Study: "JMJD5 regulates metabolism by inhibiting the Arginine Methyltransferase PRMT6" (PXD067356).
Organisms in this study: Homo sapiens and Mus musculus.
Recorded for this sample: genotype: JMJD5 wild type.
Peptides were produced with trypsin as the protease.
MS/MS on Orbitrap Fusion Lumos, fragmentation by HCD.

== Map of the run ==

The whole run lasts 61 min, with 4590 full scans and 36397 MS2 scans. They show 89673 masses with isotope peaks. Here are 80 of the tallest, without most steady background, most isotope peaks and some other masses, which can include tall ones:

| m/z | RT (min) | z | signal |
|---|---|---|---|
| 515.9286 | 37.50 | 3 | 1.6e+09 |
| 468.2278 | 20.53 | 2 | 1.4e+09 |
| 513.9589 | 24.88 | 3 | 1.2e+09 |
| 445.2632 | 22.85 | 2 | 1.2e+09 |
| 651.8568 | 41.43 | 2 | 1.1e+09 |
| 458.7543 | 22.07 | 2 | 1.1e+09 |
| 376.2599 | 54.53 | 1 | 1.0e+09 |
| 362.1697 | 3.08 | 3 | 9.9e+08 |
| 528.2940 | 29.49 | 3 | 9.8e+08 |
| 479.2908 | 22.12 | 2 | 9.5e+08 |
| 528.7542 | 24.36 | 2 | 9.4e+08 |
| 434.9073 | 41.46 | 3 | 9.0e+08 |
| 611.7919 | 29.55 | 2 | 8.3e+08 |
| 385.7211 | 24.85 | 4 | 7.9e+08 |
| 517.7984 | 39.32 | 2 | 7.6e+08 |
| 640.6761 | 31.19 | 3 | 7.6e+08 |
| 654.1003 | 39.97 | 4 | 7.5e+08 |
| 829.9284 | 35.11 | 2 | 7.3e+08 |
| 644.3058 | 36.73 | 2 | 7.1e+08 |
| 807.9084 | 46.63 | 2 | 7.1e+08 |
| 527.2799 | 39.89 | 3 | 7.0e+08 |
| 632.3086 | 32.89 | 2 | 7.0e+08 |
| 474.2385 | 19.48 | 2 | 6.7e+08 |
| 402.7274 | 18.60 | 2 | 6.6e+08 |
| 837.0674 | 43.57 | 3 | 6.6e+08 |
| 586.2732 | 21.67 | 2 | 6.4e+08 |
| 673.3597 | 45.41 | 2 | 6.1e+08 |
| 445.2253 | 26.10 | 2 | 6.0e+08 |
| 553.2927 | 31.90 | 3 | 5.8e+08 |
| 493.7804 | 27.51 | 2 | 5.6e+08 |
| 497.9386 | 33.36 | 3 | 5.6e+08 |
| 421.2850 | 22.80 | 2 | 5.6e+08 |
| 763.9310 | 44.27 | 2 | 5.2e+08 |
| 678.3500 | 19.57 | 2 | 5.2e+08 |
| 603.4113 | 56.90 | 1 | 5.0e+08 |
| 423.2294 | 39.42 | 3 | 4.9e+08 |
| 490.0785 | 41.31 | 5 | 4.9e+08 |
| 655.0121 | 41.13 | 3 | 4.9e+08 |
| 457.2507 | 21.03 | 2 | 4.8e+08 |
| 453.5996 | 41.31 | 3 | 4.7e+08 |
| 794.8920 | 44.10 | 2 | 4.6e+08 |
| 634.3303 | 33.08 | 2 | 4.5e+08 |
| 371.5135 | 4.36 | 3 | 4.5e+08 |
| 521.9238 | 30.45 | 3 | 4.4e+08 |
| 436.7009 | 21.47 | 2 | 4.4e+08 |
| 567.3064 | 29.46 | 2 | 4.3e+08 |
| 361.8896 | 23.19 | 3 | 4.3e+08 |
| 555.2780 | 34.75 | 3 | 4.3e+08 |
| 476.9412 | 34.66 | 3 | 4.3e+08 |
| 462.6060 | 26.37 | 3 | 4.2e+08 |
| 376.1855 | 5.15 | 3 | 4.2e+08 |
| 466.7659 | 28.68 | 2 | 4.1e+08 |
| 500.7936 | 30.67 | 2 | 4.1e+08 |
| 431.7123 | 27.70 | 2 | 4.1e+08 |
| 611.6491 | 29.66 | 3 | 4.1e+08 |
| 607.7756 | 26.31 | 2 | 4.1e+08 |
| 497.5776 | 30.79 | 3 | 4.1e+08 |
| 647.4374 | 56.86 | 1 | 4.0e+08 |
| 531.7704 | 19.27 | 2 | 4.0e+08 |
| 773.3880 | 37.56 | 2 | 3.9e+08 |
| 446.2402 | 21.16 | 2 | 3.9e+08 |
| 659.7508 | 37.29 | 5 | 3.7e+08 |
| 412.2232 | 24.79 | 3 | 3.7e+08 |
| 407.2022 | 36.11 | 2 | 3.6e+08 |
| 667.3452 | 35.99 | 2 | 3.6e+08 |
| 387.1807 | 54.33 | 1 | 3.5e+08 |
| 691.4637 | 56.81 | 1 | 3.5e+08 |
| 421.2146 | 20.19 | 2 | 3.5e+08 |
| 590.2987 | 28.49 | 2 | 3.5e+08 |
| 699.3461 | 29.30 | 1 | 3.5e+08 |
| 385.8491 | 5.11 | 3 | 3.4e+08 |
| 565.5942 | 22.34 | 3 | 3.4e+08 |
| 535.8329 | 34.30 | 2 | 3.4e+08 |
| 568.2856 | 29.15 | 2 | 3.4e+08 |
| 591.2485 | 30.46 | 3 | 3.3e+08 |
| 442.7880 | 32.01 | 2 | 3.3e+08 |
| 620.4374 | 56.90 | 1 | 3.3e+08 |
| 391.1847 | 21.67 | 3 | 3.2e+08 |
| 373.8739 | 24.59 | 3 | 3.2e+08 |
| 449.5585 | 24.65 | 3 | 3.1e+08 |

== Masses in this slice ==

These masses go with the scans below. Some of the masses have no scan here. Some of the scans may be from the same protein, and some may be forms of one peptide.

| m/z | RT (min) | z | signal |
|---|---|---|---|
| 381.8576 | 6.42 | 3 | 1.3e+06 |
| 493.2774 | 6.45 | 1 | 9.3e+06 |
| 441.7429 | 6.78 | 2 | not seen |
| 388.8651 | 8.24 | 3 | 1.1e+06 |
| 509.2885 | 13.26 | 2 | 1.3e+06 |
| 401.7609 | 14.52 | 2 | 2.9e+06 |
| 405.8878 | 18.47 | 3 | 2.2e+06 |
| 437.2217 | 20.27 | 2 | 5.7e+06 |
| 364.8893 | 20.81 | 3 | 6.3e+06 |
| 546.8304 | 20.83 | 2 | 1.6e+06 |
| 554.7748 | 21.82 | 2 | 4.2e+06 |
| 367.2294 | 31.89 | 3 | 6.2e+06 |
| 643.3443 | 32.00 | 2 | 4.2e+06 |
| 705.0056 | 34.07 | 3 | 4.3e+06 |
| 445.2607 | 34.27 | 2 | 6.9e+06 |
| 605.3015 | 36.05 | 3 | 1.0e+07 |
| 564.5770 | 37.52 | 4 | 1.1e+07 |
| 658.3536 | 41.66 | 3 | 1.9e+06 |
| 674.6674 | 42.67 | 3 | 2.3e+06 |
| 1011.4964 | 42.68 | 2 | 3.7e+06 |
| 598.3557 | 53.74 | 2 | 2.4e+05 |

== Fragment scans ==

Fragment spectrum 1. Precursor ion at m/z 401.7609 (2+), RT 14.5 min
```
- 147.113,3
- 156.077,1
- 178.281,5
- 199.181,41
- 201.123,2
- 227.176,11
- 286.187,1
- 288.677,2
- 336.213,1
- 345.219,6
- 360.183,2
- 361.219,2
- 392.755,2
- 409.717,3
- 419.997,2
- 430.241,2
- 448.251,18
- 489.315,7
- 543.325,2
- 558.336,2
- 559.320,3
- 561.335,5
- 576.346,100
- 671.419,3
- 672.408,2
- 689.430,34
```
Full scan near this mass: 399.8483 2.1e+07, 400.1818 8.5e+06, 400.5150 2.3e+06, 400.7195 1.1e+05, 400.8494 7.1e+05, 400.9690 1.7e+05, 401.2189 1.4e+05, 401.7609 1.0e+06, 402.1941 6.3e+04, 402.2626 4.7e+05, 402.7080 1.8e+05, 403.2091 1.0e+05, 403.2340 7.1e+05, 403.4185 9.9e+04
Putative IDs:
* ILSSVRK (good, 95%)
From: Cell division control protein 6 homolog (CDC6, Q99741)
What each peak is: 147.11 is y1, 199.18 is a2, 201.12 is internal LS, 227.18 is b2, 286.19 is y2-NH3, 288.68 is y5++, 336.21 is y6-H2O++, 345.22 is y6++, 392.76 is parent-H2O++, 430.24 is internal SSVR, 489.32 is y4, 558.34 is y5-H2O, 559.32 is y5-NH3, 576.35 is y5, 671.42 is y6-H2O, 672.41 is y6-NH3, 689.43 is y6

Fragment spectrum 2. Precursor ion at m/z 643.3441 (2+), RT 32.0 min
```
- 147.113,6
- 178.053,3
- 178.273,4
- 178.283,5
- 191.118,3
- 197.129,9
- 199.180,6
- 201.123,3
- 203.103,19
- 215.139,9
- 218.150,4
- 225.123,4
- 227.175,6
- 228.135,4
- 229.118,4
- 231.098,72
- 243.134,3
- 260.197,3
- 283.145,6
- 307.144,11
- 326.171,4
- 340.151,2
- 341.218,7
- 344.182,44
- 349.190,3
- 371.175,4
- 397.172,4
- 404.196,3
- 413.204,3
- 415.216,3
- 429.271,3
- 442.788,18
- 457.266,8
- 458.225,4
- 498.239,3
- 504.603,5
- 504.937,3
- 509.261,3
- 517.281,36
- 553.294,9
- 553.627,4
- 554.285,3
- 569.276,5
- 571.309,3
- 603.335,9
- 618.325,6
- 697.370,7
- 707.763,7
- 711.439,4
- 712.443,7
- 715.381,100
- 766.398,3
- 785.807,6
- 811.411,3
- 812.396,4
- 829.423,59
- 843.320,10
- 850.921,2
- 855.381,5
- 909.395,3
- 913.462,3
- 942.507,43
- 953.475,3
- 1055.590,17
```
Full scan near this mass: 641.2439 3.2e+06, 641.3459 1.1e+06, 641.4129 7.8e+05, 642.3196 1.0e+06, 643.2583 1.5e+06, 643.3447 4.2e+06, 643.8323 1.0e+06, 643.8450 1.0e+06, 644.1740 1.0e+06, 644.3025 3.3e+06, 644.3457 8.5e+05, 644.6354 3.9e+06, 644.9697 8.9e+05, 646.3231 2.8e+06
Putative IDs:
* TEILNPTPAMAK (firm, 99%)
From: NEDD4-binding protein 2 (N4BP2, Q86UW6)
What each peak is: 147.11 is y1, 199.18 is internal IL-CO, 201.12 is y2-NH3, 203.10 is a2, 215.14 is internal EI-CO, 218.15 is y2, 225.12 is internal EI-H2O, 227.18 is internal IL, 228.14 is internal LN, 231.10 is b2, 243.13 is internal EI, 326.17 is b3-H2O, 341.22 is internal ILN, 344.18 is b3, 349.19 is y3, 371.18 is internal PAMA, 415.22 is y8++, 429.27 is a4, 457.27 is b4, 498.24 is internal PTPAM, 517.28 is y5, 553.29 is b5-H2O, 554.29 is b5-NH3, 569.28 is internal PTPAMA, 571.31 is b5, 618.33 is y6, 697.37 is y7-H2O, 715.38 is y7, 811.41 is y8-H2O, 812.40 is y8-NH3, 829.42 is y8, 942.51 is y9, 1055.59 is y10

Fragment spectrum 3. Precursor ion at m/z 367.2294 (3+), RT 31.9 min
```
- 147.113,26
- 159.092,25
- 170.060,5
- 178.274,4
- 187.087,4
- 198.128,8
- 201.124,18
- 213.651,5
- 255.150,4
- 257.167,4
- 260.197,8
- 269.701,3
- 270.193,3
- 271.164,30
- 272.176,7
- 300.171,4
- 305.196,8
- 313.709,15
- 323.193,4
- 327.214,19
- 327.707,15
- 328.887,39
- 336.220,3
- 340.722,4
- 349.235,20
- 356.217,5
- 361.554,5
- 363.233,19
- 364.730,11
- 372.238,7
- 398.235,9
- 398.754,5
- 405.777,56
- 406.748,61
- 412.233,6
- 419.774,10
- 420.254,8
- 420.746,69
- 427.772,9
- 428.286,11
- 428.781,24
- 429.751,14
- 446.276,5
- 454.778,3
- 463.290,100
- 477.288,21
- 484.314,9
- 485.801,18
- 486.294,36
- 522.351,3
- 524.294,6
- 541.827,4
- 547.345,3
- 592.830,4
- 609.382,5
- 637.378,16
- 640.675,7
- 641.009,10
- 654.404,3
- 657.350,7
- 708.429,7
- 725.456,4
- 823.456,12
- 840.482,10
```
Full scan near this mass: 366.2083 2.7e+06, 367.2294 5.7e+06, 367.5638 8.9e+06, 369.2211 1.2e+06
Putative IDs:
* DLRRIWLK (firm, 98%)
From: Small ribosomal subunit protein mS38 (AURKAIP1, Q9NWT8)
What each peak is: 147.11 is y1, 159.09 is immonium W, 201.12 is a2, 260.20 is y2, 271.16 is b4++, 327.71 is b5++, 328.89 is y7+++, 361.55 is parent-NH3+++, 412.23 is b6-NH3++, 420.75 is b6++, 427.77 is y6-NH3++, 446.28 is y3, 477.29 is b7++, 484.31 is y7-NH3++, 524.29 is b4-NH3, 637.38 is b5-NH3, 654.40 is b5, 823.46 is b6-NH3, 840.48 is b6

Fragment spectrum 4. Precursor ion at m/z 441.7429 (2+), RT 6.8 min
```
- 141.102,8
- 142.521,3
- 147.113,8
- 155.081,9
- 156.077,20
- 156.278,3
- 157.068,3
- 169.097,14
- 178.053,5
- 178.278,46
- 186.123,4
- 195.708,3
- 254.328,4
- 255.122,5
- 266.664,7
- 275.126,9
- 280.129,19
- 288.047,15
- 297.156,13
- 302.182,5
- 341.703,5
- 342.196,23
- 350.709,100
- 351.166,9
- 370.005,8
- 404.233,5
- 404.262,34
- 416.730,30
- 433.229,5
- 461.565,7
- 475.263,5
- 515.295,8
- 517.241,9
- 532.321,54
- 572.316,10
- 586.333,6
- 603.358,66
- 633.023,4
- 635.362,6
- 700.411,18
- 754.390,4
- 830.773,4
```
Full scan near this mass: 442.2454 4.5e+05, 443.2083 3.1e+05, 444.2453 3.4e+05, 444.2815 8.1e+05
Putative IDs: unknown

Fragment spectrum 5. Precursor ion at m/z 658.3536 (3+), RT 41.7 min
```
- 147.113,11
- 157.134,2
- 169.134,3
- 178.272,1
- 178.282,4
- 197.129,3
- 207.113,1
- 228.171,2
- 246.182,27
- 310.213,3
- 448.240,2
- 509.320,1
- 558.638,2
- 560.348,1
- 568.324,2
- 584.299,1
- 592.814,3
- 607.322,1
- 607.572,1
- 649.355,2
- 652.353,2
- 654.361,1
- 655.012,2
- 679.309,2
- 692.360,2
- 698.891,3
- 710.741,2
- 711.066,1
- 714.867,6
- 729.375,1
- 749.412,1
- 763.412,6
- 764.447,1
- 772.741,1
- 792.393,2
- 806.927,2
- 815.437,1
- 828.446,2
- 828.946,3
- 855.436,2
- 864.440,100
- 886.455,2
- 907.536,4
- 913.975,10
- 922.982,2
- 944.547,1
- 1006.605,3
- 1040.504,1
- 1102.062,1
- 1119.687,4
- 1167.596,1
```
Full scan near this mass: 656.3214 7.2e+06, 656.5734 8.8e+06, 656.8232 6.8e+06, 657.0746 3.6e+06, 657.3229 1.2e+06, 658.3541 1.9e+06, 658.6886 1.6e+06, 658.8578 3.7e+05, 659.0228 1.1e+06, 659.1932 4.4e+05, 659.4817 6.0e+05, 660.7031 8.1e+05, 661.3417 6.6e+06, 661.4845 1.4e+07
Putative IDs:
* ALDVC[Carbamidomethyl]RRAIEIVESDVK (good, 90%)
From: Cell division control protein 6 homolog (CDC6, Q99741)
What each peak is: 147.11 is y1, 157.13 is a2, 228.17 is y2-H2O, 246.18 is y2, 448.24 is y4, 558.64 is y14+++, 584.30 is b10-NH3++, 592.81 is b10++, 649.36 is b11++, 652.35 is parent-H2O+++, 698.89 is b12++, 763.41 is b13++, 806.93 is b14++, 828.45 is y14-H2O++, 828.95 is y14-NH3++, 855.44 is b15-H2O++, 864.44 is b15++, 886.46 is y15-NH3++, 913.98 is b16++, 1167.60 is b10-NH3

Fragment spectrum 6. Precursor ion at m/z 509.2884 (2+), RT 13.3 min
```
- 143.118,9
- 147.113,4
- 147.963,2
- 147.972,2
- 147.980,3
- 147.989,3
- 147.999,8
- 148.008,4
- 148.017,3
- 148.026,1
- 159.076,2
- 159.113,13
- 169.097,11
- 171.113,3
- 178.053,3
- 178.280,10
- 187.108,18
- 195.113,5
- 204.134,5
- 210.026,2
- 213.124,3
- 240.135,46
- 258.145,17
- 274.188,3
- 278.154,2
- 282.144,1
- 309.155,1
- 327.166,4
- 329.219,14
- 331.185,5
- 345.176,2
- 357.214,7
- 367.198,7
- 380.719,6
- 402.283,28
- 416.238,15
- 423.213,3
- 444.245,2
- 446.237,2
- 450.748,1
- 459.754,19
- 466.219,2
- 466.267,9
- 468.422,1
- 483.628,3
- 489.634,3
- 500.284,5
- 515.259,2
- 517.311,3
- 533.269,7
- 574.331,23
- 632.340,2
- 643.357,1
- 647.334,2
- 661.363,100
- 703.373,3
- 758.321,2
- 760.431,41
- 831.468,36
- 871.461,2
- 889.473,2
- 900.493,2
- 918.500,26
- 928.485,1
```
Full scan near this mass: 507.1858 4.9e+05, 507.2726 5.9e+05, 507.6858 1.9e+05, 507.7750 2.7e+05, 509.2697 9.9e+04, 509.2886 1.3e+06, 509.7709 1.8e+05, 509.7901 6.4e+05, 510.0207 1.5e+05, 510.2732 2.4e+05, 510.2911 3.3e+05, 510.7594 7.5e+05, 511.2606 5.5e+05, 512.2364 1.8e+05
Putative IDs:
* VSAVSGDVRK (firm, 99%)
From: Cell division control protein 6 homolog (CDC6, Q99741)
What each peak is: 143.12 is internal AV-CO, 147.11 is y1, 159.08 is internal SA, 159.11 is a2, 169.10 is b2-H2O, 171.11 is internal AV, 187.11 is b2, 240.14 is b3-H2O, 258.15 is b3, 329.22 is a4, 331.19 is y6++, 345.18 is internal SAVS, 357.21 is b4, 380.72 is y7++, 402.28 is y3, 416.24 is y8++, 444.25 is b5, 450.75 is y9-H2O++, 459.75 is y9++, 500.28 is parent-H2O++, 517.31 is y4, 574.33 is y5, 643.36 is y6-H2O, 661.36 is y6, 760.43 is y7, 831.47 is y8, 871.46 is b9, 900.49 is y9-H2O, 918.50 is y9

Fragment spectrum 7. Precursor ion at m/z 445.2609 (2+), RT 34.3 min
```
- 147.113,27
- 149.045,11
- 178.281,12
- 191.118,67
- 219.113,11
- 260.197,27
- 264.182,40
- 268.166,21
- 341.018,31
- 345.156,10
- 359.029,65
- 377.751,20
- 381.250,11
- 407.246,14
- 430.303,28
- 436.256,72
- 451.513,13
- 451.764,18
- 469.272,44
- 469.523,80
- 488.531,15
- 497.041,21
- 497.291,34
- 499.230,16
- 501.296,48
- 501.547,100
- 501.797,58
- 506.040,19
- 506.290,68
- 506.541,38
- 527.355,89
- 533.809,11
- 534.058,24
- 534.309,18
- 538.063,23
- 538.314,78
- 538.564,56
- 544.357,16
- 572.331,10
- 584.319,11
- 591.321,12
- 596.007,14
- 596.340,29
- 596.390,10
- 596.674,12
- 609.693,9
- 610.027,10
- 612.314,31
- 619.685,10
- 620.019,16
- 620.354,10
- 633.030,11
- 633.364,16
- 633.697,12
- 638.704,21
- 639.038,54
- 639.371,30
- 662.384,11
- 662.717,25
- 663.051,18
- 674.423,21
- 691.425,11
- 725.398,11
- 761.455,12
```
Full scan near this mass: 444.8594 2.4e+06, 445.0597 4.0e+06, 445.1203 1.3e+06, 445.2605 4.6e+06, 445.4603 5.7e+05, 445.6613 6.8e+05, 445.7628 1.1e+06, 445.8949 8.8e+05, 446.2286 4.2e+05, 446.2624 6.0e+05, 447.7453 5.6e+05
Putative IDs:
* QSFPGILK (firm, 99%)
From: NEDD4-binding protein 2 (N4BP2, Q86UW6)
What each peak is: 147.11 is y1, 260.20 is y2, 264.18 is y5++, 268.17 is internal PGI, 345.16 is b3-H2O, 381.25 is internal PGIL, 430.30 is y4, 436.26 is parent-H2O++, 499.23 is b5-H2O, 527.36 is y5, 612.31 is b6-H2O, 674.42 is y6, 725.40 is b7-H2O, 761.46 is y7

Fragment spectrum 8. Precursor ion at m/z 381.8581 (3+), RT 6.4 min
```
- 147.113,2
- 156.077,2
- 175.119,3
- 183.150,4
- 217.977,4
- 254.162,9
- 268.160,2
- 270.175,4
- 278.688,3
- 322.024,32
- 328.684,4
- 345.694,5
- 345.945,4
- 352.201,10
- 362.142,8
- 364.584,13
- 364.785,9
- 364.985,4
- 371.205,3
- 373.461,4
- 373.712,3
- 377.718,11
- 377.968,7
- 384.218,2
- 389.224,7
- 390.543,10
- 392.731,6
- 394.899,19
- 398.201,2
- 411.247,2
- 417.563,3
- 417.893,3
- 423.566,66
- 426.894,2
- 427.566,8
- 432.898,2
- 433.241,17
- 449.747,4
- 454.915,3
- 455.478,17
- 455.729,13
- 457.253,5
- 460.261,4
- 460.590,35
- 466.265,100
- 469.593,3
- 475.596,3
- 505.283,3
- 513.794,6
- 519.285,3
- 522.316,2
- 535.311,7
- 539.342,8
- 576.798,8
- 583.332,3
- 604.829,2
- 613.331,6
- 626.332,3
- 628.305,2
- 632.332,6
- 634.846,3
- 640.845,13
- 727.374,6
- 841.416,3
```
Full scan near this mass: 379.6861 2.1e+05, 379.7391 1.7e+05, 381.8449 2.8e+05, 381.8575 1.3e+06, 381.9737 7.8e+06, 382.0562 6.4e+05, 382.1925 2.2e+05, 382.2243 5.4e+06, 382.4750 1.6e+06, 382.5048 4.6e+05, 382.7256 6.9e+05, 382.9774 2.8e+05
Putative IDs:
* AVRAHMESDK (good, 90%)
From: Nuclear pore complex protein Nup98-Nup96 (NUP98, P52948)
What each peak is: 147.11 is y1, 268.16 is b5++, 398.20 is b7++, 535.31 is b5

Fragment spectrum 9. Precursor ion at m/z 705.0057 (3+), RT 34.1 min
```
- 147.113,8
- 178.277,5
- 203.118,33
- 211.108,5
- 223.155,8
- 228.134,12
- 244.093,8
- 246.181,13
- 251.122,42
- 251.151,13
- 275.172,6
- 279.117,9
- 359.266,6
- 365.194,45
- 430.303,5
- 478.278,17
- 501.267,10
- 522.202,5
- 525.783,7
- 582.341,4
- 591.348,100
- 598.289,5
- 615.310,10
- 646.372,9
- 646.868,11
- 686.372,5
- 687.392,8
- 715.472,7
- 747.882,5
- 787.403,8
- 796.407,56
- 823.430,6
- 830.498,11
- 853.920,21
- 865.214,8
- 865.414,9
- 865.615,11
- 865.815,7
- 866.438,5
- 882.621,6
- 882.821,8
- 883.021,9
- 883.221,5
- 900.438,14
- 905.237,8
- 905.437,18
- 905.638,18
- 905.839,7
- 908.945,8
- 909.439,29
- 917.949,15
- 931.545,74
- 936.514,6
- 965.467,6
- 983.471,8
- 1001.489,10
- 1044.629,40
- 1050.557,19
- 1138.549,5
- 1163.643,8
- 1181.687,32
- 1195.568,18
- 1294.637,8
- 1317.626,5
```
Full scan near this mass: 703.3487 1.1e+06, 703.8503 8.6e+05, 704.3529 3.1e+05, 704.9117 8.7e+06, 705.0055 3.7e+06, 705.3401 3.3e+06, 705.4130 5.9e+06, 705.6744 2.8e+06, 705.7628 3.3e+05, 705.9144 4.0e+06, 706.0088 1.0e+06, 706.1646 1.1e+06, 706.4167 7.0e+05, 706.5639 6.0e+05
Putative IDs:
* FMQDPSLVGHTGLDNPEQK (firm, 99%)
From: NEDD4-binding protein 2 (N4BP2, Q86UW6)
What each peak is: 147.11 is y1, 251.12 is a2, 275.17 is y2, 279.12 is b2, 501.27 is y4, 522.20 is b4, 598.29 is y11++, 615.31 is y5, 747.88 is y14++, 787.40 is y15-H2O++, 796.41 is y15++, 853.92 is y16++, 900.44 is y8, 908.95 is y17-H2O++, 909.44 is y17-NH3++, 917.95 is y17++, 983.47 is y18++, 1001.49 is y9, 1138.55 is y10, 1195.57 is y11, 1294.64 is y12

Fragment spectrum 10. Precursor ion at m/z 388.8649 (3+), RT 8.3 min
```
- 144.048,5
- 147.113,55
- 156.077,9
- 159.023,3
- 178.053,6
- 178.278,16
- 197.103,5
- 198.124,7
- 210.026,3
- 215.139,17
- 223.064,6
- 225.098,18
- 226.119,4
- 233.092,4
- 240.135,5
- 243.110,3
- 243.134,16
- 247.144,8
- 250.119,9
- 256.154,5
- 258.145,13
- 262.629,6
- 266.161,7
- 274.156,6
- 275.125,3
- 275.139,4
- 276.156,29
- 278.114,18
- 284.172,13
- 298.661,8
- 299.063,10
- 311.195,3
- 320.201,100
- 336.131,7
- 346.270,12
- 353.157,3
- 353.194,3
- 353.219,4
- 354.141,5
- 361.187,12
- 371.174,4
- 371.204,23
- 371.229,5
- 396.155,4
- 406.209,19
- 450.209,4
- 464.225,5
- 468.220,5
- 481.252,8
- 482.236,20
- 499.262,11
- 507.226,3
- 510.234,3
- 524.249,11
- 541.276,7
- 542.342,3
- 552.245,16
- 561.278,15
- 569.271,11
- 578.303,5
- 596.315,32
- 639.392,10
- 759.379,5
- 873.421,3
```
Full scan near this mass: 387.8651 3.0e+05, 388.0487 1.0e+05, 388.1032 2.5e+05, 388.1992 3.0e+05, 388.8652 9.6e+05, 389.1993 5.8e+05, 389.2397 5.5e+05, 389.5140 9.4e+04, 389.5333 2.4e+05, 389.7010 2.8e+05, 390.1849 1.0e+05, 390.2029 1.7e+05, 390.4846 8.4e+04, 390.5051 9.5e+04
Putative IDs:
* KYNYPQSHK (firm, 99%)
From: NEDD4-binding protein 2 (N4BP2, Q86UW6)
What each peak is: 147.11 is y1, 266.16 is y2-H2O, 274.16 is b2-H2O, 275.14 is b2-NH3, 284.17 is y2, 298.66 is y5++, 353.16 is internal QSH, 353.19 is y3-H2O, 371.20 is y3, 406.21 is b3, 450.21 is internal PQSH, 481.25 is y4-H2O, 482.24 is y4-NH3, 499.26 is y4, 510.23 is y8-NH3++, 541.28 is a4, 552.25 is b4-NH3, 569.27 is b4, 578.30 is y5-H2O, 596.32 is y5, 759.38 is y6, 873.42 is y7

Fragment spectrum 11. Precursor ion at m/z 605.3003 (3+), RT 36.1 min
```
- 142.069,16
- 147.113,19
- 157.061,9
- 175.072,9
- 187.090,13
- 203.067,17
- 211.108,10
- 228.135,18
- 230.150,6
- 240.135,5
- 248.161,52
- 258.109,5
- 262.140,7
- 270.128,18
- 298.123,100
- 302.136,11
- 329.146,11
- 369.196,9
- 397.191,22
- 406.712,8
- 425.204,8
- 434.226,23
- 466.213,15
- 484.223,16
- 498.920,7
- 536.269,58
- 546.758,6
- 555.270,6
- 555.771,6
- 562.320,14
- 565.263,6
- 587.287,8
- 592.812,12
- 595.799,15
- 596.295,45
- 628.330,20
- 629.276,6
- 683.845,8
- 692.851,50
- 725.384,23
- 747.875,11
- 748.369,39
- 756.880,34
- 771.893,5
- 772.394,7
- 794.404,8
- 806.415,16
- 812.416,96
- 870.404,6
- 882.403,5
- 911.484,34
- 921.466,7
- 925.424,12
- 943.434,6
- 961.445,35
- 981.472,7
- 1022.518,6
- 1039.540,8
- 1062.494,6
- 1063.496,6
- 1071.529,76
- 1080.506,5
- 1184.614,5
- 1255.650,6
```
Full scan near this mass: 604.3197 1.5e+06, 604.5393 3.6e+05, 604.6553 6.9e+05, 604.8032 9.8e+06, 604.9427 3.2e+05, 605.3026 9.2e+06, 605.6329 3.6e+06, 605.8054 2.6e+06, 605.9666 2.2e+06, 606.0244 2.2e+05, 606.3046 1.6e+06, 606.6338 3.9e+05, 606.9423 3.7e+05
Putative IDs:
* SDVQEAIPYRVMYDK (firm, 99%)
From: NEDD4-binding protein 2 (N4BP2, Q86UW6)
What each peak is: 147.11 is y1, 175.07 is a2, 203.07 is b2, 262.14 is y2, 302.14 is b3, 329.15 is internal QEA, 425.20 is y3, 536.27 is y8++, 592.81 is y9++, 628.33 is y10++, 683.85 is y11-H2O++, 692.85 is y11++, 747.88 is y12-H2O++, 748.37 is y12-NH3++, 756.88 is y12++, 806.42 is y13++, 1071.53 is y8, 1184.61 is y9, 1255.65 is y10

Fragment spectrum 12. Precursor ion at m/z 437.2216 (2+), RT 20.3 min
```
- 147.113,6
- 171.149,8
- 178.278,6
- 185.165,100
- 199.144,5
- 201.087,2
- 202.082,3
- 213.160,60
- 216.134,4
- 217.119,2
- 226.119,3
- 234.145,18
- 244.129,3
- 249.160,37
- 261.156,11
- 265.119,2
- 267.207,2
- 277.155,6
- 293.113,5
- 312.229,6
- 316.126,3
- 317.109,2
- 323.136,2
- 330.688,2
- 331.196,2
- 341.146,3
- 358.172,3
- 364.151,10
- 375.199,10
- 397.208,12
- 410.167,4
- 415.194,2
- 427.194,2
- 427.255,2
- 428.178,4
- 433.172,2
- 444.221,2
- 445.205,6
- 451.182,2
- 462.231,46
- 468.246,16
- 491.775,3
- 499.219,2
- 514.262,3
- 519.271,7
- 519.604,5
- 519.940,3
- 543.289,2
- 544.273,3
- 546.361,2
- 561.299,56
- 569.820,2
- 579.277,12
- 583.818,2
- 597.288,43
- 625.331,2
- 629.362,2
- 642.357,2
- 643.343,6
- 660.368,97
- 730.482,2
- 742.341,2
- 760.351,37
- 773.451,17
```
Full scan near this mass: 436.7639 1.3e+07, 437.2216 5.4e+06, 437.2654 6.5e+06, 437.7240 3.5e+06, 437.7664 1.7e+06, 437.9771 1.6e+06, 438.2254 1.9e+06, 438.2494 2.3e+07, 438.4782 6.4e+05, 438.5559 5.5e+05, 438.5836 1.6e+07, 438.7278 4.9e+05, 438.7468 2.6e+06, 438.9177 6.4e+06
Putative IDs:
* LYEAYSK (firm, 99%)
From: Cell division control protein 6 homolog (CDC6, Q99741)
What each peak is: 147.11 is y1, 216.13 is y2-H2O, 217.12 is y2-NH3, 234.15 is y2, 249.16 is a2, 277.16 is b2, 364.15 is internal YEA, 397.21 is y3, 451.18 is internal EAYS, 468.25 is y4, 579.28 is y5-H2O, 597.29 is y5, 742.34 is y6-H2O, 760.35 is y6
Looks chimeric with: VLVVSNNK [z=2] - 213.16 is b2, 261.16 is y2, 312.23 is b3, 375.20 is y3, 462.23 is y4, 561.30 is y5, 660.37 is y6, 773.45 is y7

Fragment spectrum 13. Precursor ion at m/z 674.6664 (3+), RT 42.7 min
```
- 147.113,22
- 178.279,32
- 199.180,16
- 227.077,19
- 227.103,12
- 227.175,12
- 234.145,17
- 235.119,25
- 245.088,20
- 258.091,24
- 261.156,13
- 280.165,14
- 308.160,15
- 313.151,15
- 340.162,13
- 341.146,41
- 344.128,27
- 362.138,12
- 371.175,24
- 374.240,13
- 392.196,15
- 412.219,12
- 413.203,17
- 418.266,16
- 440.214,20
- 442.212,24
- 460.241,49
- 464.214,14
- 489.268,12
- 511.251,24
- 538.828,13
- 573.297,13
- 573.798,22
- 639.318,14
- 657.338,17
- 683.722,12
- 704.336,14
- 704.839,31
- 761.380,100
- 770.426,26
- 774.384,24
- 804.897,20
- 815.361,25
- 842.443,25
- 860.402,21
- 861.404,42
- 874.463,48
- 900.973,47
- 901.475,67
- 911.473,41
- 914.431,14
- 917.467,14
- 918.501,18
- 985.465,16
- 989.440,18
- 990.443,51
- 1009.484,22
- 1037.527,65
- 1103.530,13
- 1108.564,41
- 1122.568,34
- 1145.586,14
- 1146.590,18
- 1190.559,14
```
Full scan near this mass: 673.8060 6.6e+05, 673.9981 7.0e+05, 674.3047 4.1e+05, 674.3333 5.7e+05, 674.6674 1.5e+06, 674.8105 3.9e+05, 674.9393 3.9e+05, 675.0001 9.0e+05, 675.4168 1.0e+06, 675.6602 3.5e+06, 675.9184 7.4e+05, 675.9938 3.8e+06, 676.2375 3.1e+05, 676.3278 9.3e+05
Putative IDs:
* ETMLPENVAYLSNADLNK (firm, 99%)
From: NEDD4-binding protein 2 (N4BP2, Q86UW6)
What each peak is: 147.11 is y1, 261.16 is y2, 341.15 is internal PEN, 344.13 is b3-H2O, 362.14 is b3, 374.24 is y3, 440.21 is internal PENV, 489.27 is y4, 511.25 is internal PENVA, 761.38 is y7, 774.38 is y14++, 815.36 is b7, 874.46 is y8, 914.43 is b8, 985.47 is b9, 1037.53 is y9, 1108.56 is y10

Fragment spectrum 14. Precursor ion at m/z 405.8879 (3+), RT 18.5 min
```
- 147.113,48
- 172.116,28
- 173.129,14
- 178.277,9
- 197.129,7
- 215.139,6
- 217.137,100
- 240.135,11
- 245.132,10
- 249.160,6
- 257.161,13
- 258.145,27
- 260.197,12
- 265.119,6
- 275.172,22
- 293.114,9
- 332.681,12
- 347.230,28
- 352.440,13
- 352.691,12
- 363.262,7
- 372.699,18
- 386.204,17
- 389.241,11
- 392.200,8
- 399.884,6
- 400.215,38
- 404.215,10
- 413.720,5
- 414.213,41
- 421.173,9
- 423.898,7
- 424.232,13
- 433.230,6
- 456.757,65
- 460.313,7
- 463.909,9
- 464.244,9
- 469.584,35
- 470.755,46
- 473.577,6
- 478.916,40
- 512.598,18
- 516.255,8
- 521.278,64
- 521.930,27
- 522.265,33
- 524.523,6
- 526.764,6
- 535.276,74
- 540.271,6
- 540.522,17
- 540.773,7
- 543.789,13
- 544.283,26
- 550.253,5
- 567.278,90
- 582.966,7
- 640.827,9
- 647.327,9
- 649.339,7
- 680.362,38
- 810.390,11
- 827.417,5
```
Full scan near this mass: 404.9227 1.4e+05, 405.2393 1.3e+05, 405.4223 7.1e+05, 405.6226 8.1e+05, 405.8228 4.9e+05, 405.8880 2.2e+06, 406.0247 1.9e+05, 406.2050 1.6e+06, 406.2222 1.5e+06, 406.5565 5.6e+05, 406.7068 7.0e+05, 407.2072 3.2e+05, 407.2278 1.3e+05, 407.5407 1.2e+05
Putative IDs:
* RSRYTYLEK (good, 95%)
From: Ubiquitin carboxyl-terminal hydrolase 7 (USP7, Q93009)
What each peak is: 147.11 is y1, 258.15 is y2-H2O, 332.68 is b5++, 389.24 is y3, 399.88 is parent-H2O+++, 400.22 is parent-NH3+++, 414.21 is b6++, 470.76 is b7++, 521.28 is y8-H2O++, 526.76 is b8-NH3++, 535.28 is b8++, 647.33 is b5-NH3, 810.39 is b6-NH3, 827.42 is b6

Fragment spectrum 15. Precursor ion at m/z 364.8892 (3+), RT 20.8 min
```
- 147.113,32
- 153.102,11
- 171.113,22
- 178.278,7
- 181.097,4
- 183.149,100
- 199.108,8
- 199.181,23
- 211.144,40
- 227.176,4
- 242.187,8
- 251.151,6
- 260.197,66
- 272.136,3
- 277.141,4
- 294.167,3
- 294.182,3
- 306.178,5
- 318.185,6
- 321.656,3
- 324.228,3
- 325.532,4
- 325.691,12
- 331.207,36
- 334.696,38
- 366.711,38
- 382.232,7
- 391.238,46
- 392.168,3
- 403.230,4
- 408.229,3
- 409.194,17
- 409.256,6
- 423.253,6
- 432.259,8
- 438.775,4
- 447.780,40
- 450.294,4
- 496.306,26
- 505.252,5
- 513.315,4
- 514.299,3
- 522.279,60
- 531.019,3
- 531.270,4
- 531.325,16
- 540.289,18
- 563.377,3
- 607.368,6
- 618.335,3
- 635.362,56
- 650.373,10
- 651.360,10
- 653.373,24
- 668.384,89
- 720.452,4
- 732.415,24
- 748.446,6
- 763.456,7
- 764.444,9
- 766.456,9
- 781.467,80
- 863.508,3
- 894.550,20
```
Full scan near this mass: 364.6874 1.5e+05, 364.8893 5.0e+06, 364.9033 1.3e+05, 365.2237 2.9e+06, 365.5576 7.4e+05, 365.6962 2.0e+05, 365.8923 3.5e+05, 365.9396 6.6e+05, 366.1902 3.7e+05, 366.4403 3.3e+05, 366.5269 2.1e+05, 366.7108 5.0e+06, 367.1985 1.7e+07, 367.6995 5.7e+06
Putative IDs:
* TPIIHRDLK (firm, 99%)
From: AP2-associated protein kinase 1 (AAK1, Q2M2I8) (or a close relative)
What each peak is: 147.11 is y1, 171.11 is a2, 181.10 is b2-H2O, 183.15 is internal PI-CO, 199.11 is b2, 199.18 is internal II-CO, 211.14 is internal PI, 227.18 is internal II, 242.19 is y2-H2O, 251.15 is internal IH, 260.20 is y2, 272.14 is internal RD, 294.17 is internal HR, 294.18 is b3-H2O, 324.23 is internal PII, 325.69 is y5-H2O++, 331.21 is y8+++, 334.70 is y5++, 382.23 is y6-H2O++, 391.24 is y6++, 408.23 is b7-H2O++, 409.19 is internal HRD, 438.78 is y7-H2O++, 447.78 is y7++, 496.31 is y8++, 513.32 is y4-H2O, 514.30 is y4-NH3, 522.28 is internal IHRD, 531.33 is y4, 650.37 is y5-H2O, 651.36 is y5-NH3, 668.38 is y5, 732.42 is internal PIIHRD, 763.46 is y6-H2O, 764.44 is y6-NH3, 781.47 is y6, 894.55 is y7

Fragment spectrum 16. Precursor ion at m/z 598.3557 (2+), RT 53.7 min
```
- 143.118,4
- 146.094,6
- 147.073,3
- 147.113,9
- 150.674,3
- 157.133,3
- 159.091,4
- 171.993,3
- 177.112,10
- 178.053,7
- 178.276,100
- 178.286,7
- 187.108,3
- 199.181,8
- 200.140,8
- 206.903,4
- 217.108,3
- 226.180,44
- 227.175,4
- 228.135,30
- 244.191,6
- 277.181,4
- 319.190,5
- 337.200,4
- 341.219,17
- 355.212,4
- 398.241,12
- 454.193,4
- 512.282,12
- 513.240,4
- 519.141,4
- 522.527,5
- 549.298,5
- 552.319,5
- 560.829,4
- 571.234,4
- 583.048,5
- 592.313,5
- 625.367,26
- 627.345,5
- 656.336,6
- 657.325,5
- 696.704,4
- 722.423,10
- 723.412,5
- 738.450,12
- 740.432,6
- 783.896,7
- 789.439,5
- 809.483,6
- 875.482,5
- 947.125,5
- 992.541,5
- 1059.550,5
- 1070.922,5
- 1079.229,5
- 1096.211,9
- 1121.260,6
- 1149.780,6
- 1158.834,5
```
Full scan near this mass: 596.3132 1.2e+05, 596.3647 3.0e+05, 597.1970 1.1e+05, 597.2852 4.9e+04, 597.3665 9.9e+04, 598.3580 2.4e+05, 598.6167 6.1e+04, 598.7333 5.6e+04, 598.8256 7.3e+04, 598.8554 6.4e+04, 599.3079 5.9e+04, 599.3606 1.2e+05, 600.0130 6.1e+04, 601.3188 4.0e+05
Putative IDs:
* [Carbamyl]-ALIGNILATGLP (good, 90%)
From: Cell division control protein 6 homolog (CDC6, Q99741)
What each peak is: 200.14 is a2, 228.14 is b2, 341.22 is b3, 398.24 is b4, 512.28 is b5, 625.37 is b6, 738.45 is b7, 809.48 is b8

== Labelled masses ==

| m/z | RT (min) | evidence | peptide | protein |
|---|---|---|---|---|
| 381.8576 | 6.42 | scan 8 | AVRAHMESDK | NUP98 |
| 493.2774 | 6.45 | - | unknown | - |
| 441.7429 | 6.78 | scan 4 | unknown | - |
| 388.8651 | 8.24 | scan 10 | KYNYPQSHK | N4BP2 |
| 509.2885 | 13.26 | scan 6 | VSAVSGDVRK | CDC6 |
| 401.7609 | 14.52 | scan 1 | ILSSVRK | CDC6 |
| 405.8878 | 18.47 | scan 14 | RSRYTYLEK | USP7 |
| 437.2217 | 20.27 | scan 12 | LYEAYSK | CDC6 |
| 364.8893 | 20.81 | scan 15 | TPIIHRDLK | AAK1 (or a close relative) |
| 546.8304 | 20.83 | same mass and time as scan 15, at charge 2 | TPIIHRDLK | AAK1 (or a close relative) |
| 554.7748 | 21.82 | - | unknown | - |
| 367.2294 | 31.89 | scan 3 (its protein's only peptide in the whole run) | DLRRIWLK | AURKAIP1 (rests on one peptide) |
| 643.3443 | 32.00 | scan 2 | TEILNPTPAMAK | N4BP2 |
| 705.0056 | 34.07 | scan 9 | FMQDPSLVGHTGLDNPEQK | N4BP2 |
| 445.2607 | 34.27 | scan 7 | QSFPGILK | N4BP2 |
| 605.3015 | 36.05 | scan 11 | SDVQEAIPYRVMYDK | N4BP2 |
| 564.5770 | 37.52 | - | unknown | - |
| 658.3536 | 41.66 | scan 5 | ALDVC[Carbamidomethyl]RRAIEIVESDVK | CDC6 |
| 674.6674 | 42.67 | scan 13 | ETMLPENVAYLSNADLNK | N4BP2 |
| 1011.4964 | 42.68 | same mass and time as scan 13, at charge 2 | ETMLPENVAYLSNADLNK | N4BP2 |
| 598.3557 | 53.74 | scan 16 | [Carbamyl]-ALIGNILATGLP | CDC6 |

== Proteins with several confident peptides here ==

- Scans 1, 5, 6, 12 and 16: 5 peptides of Cell division control protein 6 homolog (CDC6, Q99741). These scans cover residues 120-126, 380-406, 485-491 and 549-560 of its 560 residues.
- Scans 2, 7, 9, 10, 11 and 13: 6 peptides of NEDD4-binding protein 2 (N4BP2, Q86UW6). These scans cover residues 643-660, 818-826, 1060-1074, 1248-1255, 1358-1369 and 1441-1459 of its 1770 residues.